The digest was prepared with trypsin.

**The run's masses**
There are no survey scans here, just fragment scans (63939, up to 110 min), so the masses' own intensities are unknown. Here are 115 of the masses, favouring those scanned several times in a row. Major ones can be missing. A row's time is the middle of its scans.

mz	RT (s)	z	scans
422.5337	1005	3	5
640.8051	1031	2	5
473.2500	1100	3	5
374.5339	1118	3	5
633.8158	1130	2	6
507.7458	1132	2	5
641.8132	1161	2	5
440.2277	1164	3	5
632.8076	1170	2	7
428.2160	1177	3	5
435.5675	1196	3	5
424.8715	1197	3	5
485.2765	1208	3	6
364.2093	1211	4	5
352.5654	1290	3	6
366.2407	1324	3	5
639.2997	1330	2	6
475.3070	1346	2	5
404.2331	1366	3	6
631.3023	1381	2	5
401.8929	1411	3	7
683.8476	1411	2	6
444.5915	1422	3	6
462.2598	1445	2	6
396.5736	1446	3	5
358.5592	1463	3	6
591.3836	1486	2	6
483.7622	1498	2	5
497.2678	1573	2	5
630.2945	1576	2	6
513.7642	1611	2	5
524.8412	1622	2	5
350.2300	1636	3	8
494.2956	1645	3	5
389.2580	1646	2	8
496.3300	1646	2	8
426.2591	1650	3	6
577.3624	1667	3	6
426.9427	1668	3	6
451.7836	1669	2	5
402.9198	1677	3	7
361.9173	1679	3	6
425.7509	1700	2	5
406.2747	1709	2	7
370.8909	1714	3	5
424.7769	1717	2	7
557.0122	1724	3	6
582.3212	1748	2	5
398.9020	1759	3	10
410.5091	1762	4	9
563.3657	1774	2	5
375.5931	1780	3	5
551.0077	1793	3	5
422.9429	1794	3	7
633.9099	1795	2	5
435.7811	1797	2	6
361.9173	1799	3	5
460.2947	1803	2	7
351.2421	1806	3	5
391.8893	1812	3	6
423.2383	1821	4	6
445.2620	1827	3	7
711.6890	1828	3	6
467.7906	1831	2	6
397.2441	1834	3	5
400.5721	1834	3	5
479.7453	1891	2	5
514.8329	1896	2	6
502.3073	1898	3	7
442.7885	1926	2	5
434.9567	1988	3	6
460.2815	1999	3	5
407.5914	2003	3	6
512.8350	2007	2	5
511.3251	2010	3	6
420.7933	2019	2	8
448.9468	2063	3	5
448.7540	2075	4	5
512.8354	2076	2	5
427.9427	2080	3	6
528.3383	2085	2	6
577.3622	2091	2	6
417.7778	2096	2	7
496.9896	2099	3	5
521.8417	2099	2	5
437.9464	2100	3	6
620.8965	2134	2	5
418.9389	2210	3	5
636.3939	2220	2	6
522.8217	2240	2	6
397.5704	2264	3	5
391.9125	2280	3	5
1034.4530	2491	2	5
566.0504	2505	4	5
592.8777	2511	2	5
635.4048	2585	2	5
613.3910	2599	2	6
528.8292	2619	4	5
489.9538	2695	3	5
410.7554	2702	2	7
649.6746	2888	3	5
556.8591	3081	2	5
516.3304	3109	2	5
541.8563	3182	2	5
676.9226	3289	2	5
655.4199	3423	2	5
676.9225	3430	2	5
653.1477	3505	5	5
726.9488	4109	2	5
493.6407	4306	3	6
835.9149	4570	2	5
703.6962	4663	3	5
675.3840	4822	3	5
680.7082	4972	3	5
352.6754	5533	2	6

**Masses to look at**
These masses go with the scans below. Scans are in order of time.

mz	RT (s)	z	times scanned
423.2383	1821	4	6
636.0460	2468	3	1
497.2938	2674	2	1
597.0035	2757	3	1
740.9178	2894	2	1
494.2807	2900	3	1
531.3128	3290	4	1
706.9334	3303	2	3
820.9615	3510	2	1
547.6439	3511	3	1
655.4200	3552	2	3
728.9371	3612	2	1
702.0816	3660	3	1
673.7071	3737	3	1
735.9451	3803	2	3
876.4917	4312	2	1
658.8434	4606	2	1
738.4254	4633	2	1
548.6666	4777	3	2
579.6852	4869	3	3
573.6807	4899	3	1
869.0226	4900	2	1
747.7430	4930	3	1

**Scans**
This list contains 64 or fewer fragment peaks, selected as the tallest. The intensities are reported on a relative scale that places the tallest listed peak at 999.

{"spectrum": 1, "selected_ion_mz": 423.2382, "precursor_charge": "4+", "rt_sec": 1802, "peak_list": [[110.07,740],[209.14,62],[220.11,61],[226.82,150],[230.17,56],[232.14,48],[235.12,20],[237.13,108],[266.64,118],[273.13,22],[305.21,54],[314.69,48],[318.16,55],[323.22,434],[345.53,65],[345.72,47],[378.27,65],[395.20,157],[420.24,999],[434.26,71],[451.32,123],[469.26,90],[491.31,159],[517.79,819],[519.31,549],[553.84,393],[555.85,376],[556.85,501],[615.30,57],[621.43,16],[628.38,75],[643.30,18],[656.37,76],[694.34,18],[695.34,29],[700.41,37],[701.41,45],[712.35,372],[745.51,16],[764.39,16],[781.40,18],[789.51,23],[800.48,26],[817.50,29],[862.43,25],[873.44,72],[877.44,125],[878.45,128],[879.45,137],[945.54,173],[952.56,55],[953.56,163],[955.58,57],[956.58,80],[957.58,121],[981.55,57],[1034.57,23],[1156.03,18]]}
Annotated peaks: none
Candidates, best first: unidentified

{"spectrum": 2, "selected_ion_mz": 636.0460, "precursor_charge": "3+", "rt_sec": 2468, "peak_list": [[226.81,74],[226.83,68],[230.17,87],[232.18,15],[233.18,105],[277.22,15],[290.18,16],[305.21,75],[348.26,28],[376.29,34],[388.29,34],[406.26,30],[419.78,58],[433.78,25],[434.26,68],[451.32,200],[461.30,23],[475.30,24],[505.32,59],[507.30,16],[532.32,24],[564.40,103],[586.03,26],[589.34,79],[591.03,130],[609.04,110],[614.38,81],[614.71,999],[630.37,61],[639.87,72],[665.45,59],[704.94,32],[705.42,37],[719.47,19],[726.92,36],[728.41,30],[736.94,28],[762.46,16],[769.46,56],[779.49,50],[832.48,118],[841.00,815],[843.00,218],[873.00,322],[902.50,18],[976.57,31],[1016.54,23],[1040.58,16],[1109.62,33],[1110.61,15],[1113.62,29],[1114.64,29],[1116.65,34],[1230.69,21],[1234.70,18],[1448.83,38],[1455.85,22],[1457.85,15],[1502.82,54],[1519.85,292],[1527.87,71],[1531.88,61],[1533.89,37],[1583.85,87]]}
Annotated peaks: 451.32 y1, 564.40 y2, 665.45 y3, 779.49 y4, 1040.58 y6, 736.94 y7^2, 434.26 b1, 433.78 b2^2, 507.30 b3^2, 728.41 b7^2, 762.46 y4-NH3, 976.57 y6-CH4SO, 1455.85 y7-NH3, 704.94 y7-CH4SO^2, 1109.62 b4-H2O, 1110.61 b4-NH3, 406.26 a1, 614.71 precursor-CH4SO^3, 630.37 precursor-NH3^3, 305.21 intact tag
Candidates, best first:
- (+304.21)-EK(+304.21)M(+15.99)NNTLK(+304.21) | good, 90%

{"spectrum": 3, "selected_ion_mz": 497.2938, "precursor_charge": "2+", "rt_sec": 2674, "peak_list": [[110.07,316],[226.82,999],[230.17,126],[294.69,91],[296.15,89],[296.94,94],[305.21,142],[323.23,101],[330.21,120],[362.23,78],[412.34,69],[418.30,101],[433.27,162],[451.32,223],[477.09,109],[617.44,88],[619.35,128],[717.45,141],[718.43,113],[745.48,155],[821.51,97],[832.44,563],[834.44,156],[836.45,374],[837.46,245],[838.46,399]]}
Annotated peaks: none
Candidates, best first: not identified

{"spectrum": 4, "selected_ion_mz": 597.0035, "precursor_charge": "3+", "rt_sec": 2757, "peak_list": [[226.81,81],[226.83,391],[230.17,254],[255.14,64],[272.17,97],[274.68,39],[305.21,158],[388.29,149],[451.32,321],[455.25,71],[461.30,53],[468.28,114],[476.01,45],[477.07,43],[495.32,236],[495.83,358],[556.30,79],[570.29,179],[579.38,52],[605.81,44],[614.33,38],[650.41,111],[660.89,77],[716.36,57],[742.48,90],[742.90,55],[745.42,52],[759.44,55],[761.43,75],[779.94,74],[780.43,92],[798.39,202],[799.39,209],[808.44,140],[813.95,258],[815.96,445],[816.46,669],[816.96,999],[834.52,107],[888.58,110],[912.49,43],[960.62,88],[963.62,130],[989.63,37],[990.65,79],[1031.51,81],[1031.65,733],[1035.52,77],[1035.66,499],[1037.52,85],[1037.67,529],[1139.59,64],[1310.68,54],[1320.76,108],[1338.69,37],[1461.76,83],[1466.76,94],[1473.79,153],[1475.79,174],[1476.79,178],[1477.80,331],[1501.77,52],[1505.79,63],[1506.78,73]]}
Annotated peaks: 451.32 y1, 579.38 y2, 650.41 y3, 274.68 b2^2, 455.25 b5^2, 1139.59 b7, 570.29 b7^2, 605.81 b8^2, 1338.69 b9, 1310.68 y9-H2O, 761.43 b4-NH3, 305.21 intact tag
Candidates, best first:
- (+304.21)-RSMVMTEAQK(+304.21) | good, 90%

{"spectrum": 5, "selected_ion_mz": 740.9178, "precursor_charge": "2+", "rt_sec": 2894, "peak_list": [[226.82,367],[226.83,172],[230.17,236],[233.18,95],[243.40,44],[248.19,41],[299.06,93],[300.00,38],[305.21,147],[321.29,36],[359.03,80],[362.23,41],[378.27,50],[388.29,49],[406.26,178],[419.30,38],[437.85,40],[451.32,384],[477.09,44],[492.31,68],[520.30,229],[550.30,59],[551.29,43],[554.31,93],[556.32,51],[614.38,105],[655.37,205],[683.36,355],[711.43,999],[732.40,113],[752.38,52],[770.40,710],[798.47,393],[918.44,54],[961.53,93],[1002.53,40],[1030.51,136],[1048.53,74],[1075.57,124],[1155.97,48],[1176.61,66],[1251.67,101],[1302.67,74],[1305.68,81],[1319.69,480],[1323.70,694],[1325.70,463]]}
Annotated peaks: 451.32 y1, 614.38 y2, 711.43 y3, 798.47 y4, 961.53 y5, 1075.57 y6, 406.26 b1, 520.30 b2, 683.36 b3, 770.40 b4, 1030.51 b6, 378.27 a1, 492.31 a2, 655.37 a3, 732.40 precursor-NH3^2, 305.21 intact tag
Candidates, best first:
- (+304.21)-TNYSPYK(+304.21) | firm, 99%

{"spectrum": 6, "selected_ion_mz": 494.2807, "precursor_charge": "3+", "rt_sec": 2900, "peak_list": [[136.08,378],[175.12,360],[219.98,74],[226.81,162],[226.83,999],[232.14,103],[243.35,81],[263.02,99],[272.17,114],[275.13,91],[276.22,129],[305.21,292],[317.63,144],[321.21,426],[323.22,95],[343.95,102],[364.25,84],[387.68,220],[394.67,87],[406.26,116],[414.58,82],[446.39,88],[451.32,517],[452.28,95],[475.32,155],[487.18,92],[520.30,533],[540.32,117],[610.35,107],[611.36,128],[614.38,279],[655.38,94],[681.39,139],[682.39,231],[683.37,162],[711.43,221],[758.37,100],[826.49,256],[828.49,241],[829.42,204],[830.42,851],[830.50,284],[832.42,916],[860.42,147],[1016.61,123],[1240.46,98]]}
The same neutral mass as scan 5, in a different charge state and at about the same time. Shared peaks include that scan's b1, b2, b3, y1, y2 and y3.
Annotated peaks: 451.32 y1, 614.38 y2, 711.43 y3, 406.26 b1, 520.30 b2, 683.37 b3, 655.38 a3, 136.08 imm. Y, 305.21 intact tag
Candidates, best first:
- (+304.21)-TNYSPYK(+304.21) | firm, 98%

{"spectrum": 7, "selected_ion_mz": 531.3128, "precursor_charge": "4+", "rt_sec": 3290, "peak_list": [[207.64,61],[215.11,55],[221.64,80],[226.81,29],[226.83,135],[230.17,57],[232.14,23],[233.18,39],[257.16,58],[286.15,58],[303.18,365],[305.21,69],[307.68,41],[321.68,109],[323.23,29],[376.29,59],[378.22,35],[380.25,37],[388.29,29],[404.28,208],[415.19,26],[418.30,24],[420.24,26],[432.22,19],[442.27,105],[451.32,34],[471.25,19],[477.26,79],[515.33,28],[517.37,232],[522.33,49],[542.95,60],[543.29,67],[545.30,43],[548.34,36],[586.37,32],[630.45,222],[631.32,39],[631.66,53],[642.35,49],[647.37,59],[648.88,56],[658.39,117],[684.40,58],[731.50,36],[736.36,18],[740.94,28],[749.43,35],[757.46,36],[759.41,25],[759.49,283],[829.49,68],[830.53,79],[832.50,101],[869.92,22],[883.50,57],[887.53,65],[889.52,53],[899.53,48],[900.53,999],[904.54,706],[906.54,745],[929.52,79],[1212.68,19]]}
Annotated peaks: 515.33 y4, 586.37 y5, 749.43 y6, 648.88 y8^2, 684.40 y9^2, 740.94 y10^2, 442.27 b1, 221.64 b1^2, 257.16 b2^2, 642.35 b3, 321.68 b3^2, 378.22 b4^2, 471.25 b6^2, 305.21 intact tag
Candidates, best first:
- (+304.21)-HAELADK(+304.21)YALQVR | good, 85%
Looks chimeric with: (+304.21)-VLIEAGR (2+, m/z 531.34): 232.14 y2, 303.18 y3, 432.22 y4, 517.37 b2, 545.30 y5, 630.45 b3, 658.39 y6, 759.49 b4, 830.53 b5

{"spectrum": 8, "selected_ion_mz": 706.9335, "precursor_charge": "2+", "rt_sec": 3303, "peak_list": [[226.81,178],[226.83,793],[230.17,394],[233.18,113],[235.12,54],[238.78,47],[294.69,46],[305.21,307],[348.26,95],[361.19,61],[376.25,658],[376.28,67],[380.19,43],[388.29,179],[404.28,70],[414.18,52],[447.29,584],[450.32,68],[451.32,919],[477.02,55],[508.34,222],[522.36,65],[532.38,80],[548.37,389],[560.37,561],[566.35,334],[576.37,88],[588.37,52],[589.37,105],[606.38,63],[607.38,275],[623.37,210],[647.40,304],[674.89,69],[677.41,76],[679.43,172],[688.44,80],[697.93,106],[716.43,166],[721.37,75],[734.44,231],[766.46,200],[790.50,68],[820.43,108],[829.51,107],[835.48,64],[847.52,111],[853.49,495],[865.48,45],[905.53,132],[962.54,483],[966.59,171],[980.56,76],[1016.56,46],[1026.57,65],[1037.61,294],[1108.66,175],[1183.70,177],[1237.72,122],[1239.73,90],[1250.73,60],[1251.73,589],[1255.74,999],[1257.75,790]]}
Annotated peaks: 451.32 y1, 566.35 y2, 679.43 y3, 766.46 y4, 853.49 y5, 966.59 y6, 1037.61 y7, 376.25 b1, 447.29 b2, 560.37 b3, 647.40 b4, 734.44 b5, 847.52 b6, 962.54 b7, 835.48 y5-H2O, 716.43 b5-H2O, 829.51 b6-H2O, 348.26 a1, 532.38 a3, 697.93 precursor-H2O^2, 305.21 intact tag
Candidates, best first:
- (+304.21)-AAISSIDK(+304.21) | firm, 99%

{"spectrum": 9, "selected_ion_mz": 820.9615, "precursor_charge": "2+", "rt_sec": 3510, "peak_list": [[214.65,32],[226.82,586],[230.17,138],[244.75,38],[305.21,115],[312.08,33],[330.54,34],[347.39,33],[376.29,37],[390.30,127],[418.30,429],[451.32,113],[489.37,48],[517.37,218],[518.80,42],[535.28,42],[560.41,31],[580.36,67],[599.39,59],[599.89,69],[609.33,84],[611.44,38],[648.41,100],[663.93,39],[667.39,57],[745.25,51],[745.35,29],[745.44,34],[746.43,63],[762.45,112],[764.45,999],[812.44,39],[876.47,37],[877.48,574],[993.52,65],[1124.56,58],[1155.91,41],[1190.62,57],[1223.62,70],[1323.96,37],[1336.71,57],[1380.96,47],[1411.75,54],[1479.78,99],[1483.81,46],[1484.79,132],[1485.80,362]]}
Annotated peaks: 451.32 y1, 580.36 y2, 667.39 y3, 764.45 y4, 993.52 y6, 1124.56 y7, 1223.62 y8, 418.30 b1, 517.37 b2, 648.41 b3, 762.45 b4, 877.48 b5, 746.43 y4-H2O, 390.30 a1, 489.37 a2, 812.44 precursor-NH3^2, 305.21 intact tag
Candidates, best first:
- (+304.21)-LVMNDPSEK(+304.21) | firm, 99%

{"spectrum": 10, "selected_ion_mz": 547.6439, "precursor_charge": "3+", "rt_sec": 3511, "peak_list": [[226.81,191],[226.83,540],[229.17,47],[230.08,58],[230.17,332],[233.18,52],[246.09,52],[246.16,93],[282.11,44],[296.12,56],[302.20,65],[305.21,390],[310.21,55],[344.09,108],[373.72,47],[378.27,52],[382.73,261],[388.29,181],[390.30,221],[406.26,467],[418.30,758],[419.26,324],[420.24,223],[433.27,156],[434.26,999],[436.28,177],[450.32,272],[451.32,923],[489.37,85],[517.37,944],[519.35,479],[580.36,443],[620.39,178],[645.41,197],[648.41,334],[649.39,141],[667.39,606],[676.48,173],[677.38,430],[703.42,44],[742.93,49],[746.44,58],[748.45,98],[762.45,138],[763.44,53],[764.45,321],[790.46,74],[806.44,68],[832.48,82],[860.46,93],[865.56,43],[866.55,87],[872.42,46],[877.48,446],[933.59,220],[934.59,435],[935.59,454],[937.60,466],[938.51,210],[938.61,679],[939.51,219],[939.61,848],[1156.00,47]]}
The same neutral mass as scan 9, at another charge and at about the same time. Shared peaks include scan 9's b2, b3, b4, b5, y1, y2, y3 and y4.
Annotated peaks: 451.32 y1, 580.36 y2, 667.39 y3, 764.45 y4, 382.73 y4^2, 418.30 b1, 517.37 b2, 648.41 b3, 762.45 b4, 877.48 b5, 649.39 y3-H2O, 746.44 y4-H2O, 373.72 y4-H2O^2, 860.46 b5-NH3, 390.30 a1, 489.37 a2, 305.21 intact tag
Candidates, best first:
- (+304.21)-LVMNDPSEK(+304.21) | firm, 99%

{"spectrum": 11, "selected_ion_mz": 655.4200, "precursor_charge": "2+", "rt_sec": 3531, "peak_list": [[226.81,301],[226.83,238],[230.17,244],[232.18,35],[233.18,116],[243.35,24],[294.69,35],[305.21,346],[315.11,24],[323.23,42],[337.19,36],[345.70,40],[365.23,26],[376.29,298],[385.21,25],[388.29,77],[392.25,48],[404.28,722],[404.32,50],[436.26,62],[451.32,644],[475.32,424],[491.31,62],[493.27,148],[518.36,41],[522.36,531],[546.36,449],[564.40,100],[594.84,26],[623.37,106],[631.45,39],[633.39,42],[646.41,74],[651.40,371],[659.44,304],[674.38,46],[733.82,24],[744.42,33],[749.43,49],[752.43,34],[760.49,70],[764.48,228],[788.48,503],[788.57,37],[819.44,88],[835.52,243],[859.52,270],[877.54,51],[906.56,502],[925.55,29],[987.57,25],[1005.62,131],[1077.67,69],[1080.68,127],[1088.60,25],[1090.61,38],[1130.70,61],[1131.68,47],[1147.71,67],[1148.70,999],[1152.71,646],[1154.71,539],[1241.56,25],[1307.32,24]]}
Annotated peaks: 451.32 y1, 522.36 y2, 651.40 y3, 764.48 y4, 835.52 y5, 906.56 y6, 404.28 b1, 475.32 b2, 546.36 b3, 659.44 b4, 788.48 b5, 859.52 b6, 633.39 y3-H2O, 376.29 a1, 518.36 a3, 631.45 a4, 760.49 a5, 646.41 precursor-H2O^2, 385.21 int AALE, 305.21 intact tag
Candidates, best first:
- (+304.21)-VAALEAK(+304.21) | firm, 99%

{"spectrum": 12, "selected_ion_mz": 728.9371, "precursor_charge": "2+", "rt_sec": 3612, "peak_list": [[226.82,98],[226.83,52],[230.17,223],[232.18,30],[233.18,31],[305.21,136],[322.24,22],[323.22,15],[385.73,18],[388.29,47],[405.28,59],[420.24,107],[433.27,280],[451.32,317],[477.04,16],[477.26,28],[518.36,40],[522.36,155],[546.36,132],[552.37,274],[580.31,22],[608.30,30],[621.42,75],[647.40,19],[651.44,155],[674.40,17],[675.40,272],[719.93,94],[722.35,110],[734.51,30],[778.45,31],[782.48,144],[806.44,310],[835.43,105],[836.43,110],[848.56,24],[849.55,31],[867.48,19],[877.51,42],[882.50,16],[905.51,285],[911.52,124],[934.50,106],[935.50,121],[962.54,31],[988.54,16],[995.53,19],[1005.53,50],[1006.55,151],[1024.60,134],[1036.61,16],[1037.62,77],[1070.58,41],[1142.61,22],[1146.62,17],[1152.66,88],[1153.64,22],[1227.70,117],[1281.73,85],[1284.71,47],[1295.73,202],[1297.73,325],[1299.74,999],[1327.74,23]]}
Annotated peaks: 451.32 y1, 552.37 y2, 651.44 y3, 782.48 y4, 911.52 y5, 1024.60 y6, 433.27 b1, 546.36 b2, 675.40 b3, 806.44 b4, 905.51 b5, 1006.55 b6, 988.54 b6-H2O, 405.28 a1, 518.36 a2, 647.40 a3, 778.45 a4, 877.51 a5, 719.93 precursor-H2O^2, 305.21 intact tag
Candidates, best first:
- (+304.21)-QLEMVTK(+304.21) | firm, 99%
Looks chimeric with: (+304.21)-DGMNLVAK(+304.21) (2+, m/z 728.43): 477.26 b2, 522.36 y2, 608.30 b3, 621.42 y3, 722.35 b4, 734.51 y4, 835.43 b5, 848.56 y5, 934.50 b6, 1005.53 b7, 1036.61 y7

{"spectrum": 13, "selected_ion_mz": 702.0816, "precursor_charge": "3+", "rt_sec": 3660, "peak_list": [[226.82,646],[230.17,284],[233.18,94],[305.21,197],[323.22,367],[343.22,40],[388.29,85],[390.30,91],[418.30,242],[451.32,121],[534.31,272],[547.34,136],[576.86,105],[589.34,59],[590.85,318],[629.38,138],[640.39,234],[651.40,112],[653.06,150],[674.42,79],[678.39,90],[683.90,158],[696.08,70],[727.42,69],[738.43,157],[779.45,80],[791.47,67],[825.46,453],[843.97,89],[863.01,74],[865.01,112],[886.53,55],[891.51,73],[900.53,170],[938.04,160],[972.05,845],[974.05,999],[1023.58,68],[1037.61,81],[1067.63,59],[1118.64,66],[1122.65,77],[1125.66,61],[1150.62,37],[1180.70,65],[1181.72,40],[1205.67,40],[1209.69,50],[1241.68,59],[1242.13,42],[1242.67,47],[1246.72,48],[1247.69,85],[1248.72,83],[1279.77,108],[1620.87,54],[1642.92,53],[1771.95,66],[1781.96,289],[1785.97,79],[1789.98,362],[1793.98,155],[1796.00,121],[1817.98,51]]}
Annotated peaks: none
Candidates, best first: none found

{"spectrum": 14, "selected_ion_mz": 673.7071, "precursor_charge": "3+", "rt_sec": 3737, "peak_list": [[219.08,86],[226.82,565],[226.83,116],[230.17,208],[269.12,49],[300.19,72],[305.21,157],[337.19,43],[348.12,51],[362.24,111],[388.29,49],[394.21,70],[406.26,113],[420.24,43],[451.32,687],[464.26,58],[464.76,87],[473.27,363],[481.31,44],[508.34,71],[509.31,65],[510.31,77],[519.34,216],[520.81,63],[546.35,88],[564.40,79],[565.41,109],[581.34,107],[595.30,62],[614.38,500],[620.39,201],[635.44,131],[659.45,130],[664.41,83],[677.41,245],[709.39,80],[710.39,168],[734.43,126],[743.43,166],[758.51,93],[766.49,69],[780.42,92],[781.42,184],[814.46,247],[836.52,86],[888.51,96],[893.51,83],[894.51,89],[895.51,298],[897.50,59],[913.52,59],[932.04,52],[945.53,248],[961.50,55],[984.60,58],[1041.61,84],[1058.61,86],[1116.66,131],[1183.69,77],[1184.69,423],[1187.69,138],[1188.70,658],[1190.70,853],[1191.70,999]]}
Annotated peaks: 451.32 y1, 614.38 y2, 743.43 y3, 814.46 y4, 961.50 y5, 406.26 b1, 519.34 b2, 620.39 b3, 677.41 b4, 888.51 b6, 945.53 b7, 1058.61 b8, 897.50 y5-CH4SO, 269.12 int GPN, 348.12 int M(+15.99)AE, 305.21 intact tag
Candidates, best first:
- (+304.21)-TITGPNGLM(+15.99)AEYK(+304.21) | firm, 99%
Looks chimeric with: (+304.21)-GFAEAIK(+304.21) (2+, m/z 672.41): 509.31 b2, 564.40 y2, 635.44 y3, 709.39 b4, 780.42 b5, 893.51 b6

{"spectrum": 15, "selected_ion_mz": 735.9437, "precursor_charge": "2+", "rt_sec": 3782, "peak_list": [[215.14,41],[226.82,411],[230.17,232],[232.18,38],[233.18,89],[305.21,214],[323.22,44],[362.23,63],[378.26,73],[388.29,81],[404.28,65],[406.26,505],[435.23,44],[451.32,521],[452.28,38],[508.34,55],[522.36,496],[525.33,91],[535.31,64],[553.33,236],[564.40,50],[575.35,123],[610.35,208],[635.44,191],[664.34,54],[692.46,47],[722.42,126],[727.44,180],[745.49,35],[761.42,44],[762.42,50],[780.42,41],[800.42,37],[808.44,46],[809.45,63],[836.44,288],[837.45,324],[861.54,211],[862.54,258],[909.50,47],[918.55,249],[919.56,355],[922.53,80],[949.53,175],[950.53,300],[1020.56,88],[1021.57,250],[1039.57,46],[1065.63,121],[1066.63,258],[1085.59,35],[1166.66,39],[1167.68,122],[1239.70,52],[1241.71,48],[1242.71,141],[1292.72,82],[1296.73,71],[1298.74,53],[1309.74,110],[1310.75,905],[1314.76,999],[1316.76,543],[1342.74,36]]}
Annotated peaks: 451.32 y1, 522.36 y2, 635.44 y3, 861.54 y5, 918.55 y6, 1065.63 y7, 406.26 b1, 553.33 b2, 610.35 b3, 836.44 b5, 949.53 b6, 1020.56 b7, 535.31 b2-H2O, 378.26 a1, 525.33 a2, 727.44 precursor-NH3^2, 305.21 intact tag
Candidates, best first:
- (+304.21)-TFGPEIAK(+304.21) | firm, 99%

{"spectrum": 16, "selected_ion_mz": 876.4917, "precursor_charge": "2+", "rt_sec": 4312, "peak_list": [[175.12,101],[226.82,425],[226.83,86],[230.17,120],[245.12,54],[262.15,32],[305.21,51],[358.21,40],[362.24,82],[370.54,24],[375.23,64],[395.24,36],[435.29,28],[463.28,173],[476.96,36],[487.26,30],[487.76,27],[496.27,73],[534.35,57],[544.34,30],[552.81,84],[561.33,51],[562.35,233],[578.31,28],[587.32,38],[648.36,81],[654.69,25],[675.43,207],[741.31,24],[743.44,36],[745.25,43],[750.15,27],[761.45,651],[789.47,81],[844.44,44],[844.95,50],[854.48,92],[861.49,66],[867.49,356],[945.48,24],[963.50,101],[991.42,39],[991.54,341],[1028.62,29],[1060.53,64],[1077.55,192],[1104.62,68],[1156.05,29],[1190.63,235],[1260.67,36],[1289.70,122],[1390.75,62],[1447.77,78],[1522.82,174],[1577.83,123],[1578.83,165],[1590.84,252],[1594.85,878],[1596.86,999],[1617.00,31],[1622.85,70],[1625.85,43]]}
Annotated peaks: 175.12 y1, 262.15 y2, 375.23 y3, 561.33 y5, 648.36 y6, 761.45 y7, 963.50 y9, 1077.55 y10, 1190.63 y11, 1289.70 y12, 1390.75 y13, 362.24 b1, 463.28 b2, 562.35 b3, 675.43 b4, 789.47 b5, 991.54 b7, 1104.62 b8, 245.12 y2-NH3, 358.21 y3-NH3, 743.44 y7-H2O, 1060.53 y10-NH3, 544.34 b3-H2O, 1260.67 b10-H2O, 435.29 a2, 534.35 a3, 867.49 precursor-H2O^2, 305.21 intact tag
Candidates, best first:
- (+304.21)-GTVLNSDISSVISR | firm, 99%

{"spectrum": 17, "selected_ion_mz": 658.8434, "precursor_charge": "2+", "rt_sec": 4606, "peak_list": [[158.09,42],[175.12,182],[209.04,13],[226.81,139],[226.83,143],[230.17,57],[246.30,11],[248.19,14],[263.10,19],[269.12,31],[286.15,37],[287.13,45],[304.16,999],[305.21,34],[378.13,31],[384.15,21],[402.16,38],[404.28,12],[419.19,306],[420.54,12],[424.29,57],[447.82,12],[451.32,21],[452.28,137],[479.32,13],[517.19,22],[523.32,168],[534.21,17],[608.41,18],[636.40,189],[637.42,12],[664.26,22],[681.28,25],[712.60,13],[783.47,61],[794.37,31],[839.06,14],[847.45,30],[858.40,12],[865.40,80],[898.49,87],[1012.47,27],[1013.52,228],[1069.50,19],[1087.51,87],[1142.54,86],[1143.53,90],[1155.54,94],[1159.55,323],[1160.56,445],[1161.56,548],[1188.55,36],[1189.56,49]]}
Annotated peaks: 175.12 y1, 304.16 y2, 419.19 y3, 534.21 y4, 681.28 y5, 794.37 y6, 865.40 y7, 452.28 b1, 523.32 b2, 636.40 b3, 783.47 b4, 898.49 b5, 1013.52 b6, 158.09 y1-NH3, 286.15 y2-H2O, 287.13 y2-NH3, 402.16 y3-NH3, 517.19 y4-NH3, 664.26 y5-NH3, 424.29 a1, 608.41 a3, 263.10 int FD, 378.13 int FDD, 305.21 intact tag
Candidates, best first:
- (+304.21)-FALFDDER | firm, 99%

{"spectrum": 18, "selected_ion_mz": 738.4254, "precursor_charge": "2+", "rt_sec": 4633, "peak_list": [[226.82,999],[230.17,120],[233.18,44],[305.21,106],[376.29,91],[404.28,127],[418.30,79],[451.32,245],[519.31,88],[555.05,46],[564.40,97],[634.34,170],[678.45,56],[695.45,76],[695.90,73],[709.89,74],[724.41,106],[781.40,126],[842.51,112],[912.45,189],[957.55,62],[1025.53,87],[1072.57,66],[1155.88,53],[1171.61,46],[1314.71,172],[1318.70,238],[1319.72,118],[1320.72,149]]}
Annotated peaks: 451.32 y1, 564.40 y2, 695.45 y3, 842.51 y4, 957.55 y5, 1072.57 y6, 404.28 b1, 519.31 b2, 634.34 b3, 781.40 b4, 912.45 b5, 1025.53 b6, 376.29 a1, 305.21 intact tag
Candidates, best first:
- (+304.21)-VN(+0.98)DFMLK(+304.21) | firm, 99%

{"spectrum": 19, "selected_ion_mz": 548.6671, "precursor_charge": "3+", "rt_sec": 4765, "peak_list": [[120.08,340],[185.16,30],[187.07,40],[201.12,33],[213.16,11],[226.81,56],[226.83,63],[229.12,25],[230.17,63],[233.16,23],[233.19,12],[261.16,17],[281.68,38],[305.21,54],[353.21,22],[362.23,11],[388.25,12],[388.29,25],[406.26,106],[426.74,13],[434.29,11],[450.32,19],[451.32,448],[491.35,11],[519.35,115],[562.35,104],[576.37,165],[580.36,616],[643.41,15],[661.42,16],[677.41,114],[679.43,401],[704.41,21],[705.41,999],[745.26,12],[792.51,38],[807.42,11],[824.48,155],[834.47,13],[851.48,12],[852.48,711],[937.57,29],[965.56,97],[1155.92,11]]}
Annotated peaks: 451.32 y1, 580.36 y2, 679.43 y3, 792.51 y4, 406.26 b1, 519.35 b2, 576.37 b3, 705.41 b4, 852.48 b5, 965.56 b6, 434.29 y1-NH3, 562.35 y2-H2O, 281.68 y2-H2O^2, 661.42 y3-H2O, 834.47 b5-H2O, 491.35 a2, 677.41 a4, 824.48 a5, 937.57 a6, 185.16 int IV-CO, 187.07 int GE, 201.12 int VE-CO, 213.16 int IV, 229.12 int VE, 233.16 int FI-CO, 261.16 int FI, 120.08 imm. F, 305.21 intact tag
Candidates, best first:
- (+304.21)-TLGEFIVEK(+304.21) | firm, 99%

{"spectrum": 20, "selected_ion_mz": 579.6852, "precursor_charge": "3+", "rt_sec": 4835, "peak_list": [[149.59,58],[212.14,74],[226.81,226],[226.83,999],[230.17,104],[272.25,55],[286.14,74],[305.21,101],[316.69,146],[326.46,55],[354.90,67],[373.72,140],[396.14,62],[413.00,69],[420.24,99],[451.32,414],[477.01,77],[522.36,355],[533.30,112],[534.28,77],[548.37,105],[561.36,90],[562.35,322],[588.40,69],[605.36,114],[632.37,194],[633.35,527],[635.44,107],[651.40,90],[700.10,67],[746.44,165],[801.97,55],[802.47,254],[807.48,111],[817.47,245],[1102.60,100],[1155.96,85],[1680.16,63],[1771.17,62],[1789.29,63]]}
Annotated peaks: 451.32 y1, 522.36 y2, 635.44 y3, 807.48 y5, 420.24 b1, 534.28 b2, 633.35 b3, 746.44 b4, 817.47 b5, 1102.60 b8, 605.36 a3, 286.14 int LGD, 305.21 intact tag
Candidates, best first:
- (+304.21)-N(+0.98)NVLALGDLAK(+304.21) | good, 95%

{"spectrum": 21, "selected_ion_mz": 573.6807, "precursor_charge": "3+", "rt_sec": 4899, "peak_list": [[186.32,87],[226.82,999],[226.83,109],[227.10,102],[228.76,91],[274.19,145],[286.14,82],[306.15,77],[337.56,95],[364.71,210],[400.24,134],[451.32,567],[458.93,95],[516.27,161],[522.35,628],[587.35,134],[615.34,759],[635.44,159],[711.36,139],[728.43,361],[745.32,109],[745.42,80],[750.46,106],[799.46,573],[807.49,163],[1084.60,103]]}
Annotated peaks: 451.32 y1, 522.35 y2, 635.44 y3, 750.46 y4, 807.49 y5, 516.27 b2, 615.34 b3, 728.43 b4, 799.46 b5, 1084.60 b8, 587.35 a3, 286.14 int LGD
Candidates, best first:
- (+304.21)-N(-17.03)NVLALGDLAK(+304.21) | speculative, 35%
- (+304.21)-NN(-17.03)VLALGDLAK(+304.21) | speculative, 35%

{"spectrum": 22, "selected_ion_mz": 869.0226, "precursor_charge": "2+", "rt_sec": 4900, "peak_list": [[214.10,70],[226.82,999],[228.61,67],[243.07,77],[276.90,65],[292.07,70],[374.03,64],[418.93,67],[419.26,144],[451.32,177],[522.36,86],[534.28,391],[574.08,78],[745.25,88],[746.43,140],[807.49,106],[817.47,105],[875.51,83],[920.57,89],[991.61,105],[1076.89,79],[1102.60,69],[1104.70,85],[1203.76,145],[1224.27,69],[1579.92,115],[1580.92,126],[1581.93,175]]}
Same neutral mass as scan 20, in a different charge state. A modification may sit on another residue here, which would move the fragments between the two sites. Shared peaks include scan 20's b2, b4, b5, b8, y1, y2 and y5.
Annotated peaks: 451.32 y1, 522.36 y2, 807.49 y5, 920.57 y6, 991.61 y7, 1104.70 y8, 1203.76 y9, 419.26 b1, 534.28 b2, 746.43 b4, 817.47 b5, 1102.60 b8
Candidates, best first:
- (+304.21)-NN(+0.98)VLALGDLAK(+304.21) | firm, 99%

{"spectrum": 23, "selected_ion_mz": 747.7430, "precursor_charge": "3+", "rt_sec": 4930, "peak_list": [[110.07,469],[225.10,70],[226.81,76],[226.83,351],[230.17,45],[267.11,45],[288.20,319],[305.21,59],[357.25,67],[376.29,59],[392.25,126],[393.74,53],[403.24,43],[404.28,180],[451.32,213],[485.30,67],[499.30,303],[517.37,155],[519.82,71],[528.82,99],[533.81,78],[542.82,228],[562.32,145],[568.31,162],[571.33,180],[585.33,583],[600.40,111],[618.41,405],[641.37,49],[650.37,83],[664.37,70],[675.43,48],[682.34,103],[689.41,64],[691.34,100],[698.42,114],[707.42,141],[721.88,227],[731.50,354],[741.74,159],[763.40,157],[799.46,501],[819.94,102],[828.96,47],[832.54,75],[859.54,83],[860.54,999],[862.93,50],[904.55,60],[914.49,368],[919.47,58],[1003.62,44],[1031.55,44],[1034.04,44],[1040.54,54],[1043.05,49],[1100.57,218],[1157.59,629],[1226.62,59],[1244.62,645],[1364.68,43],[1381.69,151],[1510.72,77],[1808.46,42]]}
Annotated peaks: 288.20 y2, 585.33 y5, 698.42 y6, 799.46 y7, 914.49 y8, 1100.57 y9, 1157.59 y10, 1244.62 y11, 1381.69 y12, 691.34 y12^2, 1510.72 y13, 862.93 y15^2, 919.47 y16^2, 404.28 b1, 517.37 b2, 618.41 b3, 731.50 b4, 860.54 b5, 499.30 b6^2, 542.82 b7^2, 571.33 b8^2, 664.37 b9^2, 721.88 b10^2, 568.31 y5-NH3, 1226.62 y11-H2O, 682.34 y12-H2O^2, 600.40 b3-H2O, 533.81 b7-H2O^2, 562.32 b8-H2O^2, 763.40 b11-H2O^2, 819.94 b12-H2O^2, 376.29 a1, 832.54 a5, 741.74 precursor-H2O^3, 225.10 int HS, 267.11 int EH, 110.07 imm. H, 305.21 intact tag
Candidates, best first:
- (+304.21)-VLTLEHSGWDTLPAEIR | firm, 99%

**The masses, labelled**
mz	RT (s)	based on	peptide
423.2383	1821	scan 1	not assigned
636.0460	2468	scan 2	(+304.21)-EK(+304.21)M(+15.99)NNTLK(+304.21)
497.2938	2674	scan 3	not assigned
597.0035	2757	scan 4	(+304.21)-RSMVMTEAQK(+304.21)
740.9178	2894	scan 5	(+304.21)-TNYSPYK(+304.21)
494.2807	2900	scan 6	(+304.21)-TNYSPYK(+304.21)
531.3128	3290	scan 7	(+304.21)-HAELADK(+304.21)YALQVR
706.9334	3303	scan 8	(+304.21)-AAISSIDK(+304.21)
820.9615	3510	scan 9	(+304.21)-LVMNDPSEK(+304.21)
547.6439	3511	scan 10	(+304.21)-LVMNDPSEK(+304.21)
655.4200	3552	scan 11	(+304.21)-VAALEAK(+304.21)
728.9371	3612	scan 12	(+304.21)-QLEMVTK(+304.21)
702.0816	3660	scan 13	not assigned
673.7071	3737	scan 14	(+304.21)-TITGPNGLM(+15.99)AEYK(+304.21)
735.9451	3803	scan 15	(+304.21)-TFGPEIAK(+304.21)
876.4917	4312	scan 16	(+304.21)-GTVLNSDISSVISR
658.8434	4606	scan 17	(+304.21)-FALFDDER
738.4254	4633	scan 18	(+304.21)-VN(+0.98)DFMLK(+304.21)
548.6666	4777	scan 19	(+304.21)-TLGEFIVEK(+304.21)
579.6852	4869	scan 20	(+304.21)-N(+0.98)NVLALGDLAK(+304.21)
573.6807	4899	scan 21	(+304.21)-N(-17.03)NVLALGDLAK(+304.21) (only a guess)
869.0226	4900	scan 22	(+304.21)-NN(+0.98)VLALGDLAK(+304.21)
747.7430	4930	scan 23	(+304.21)-VLTLEHSGWDTLPAEIR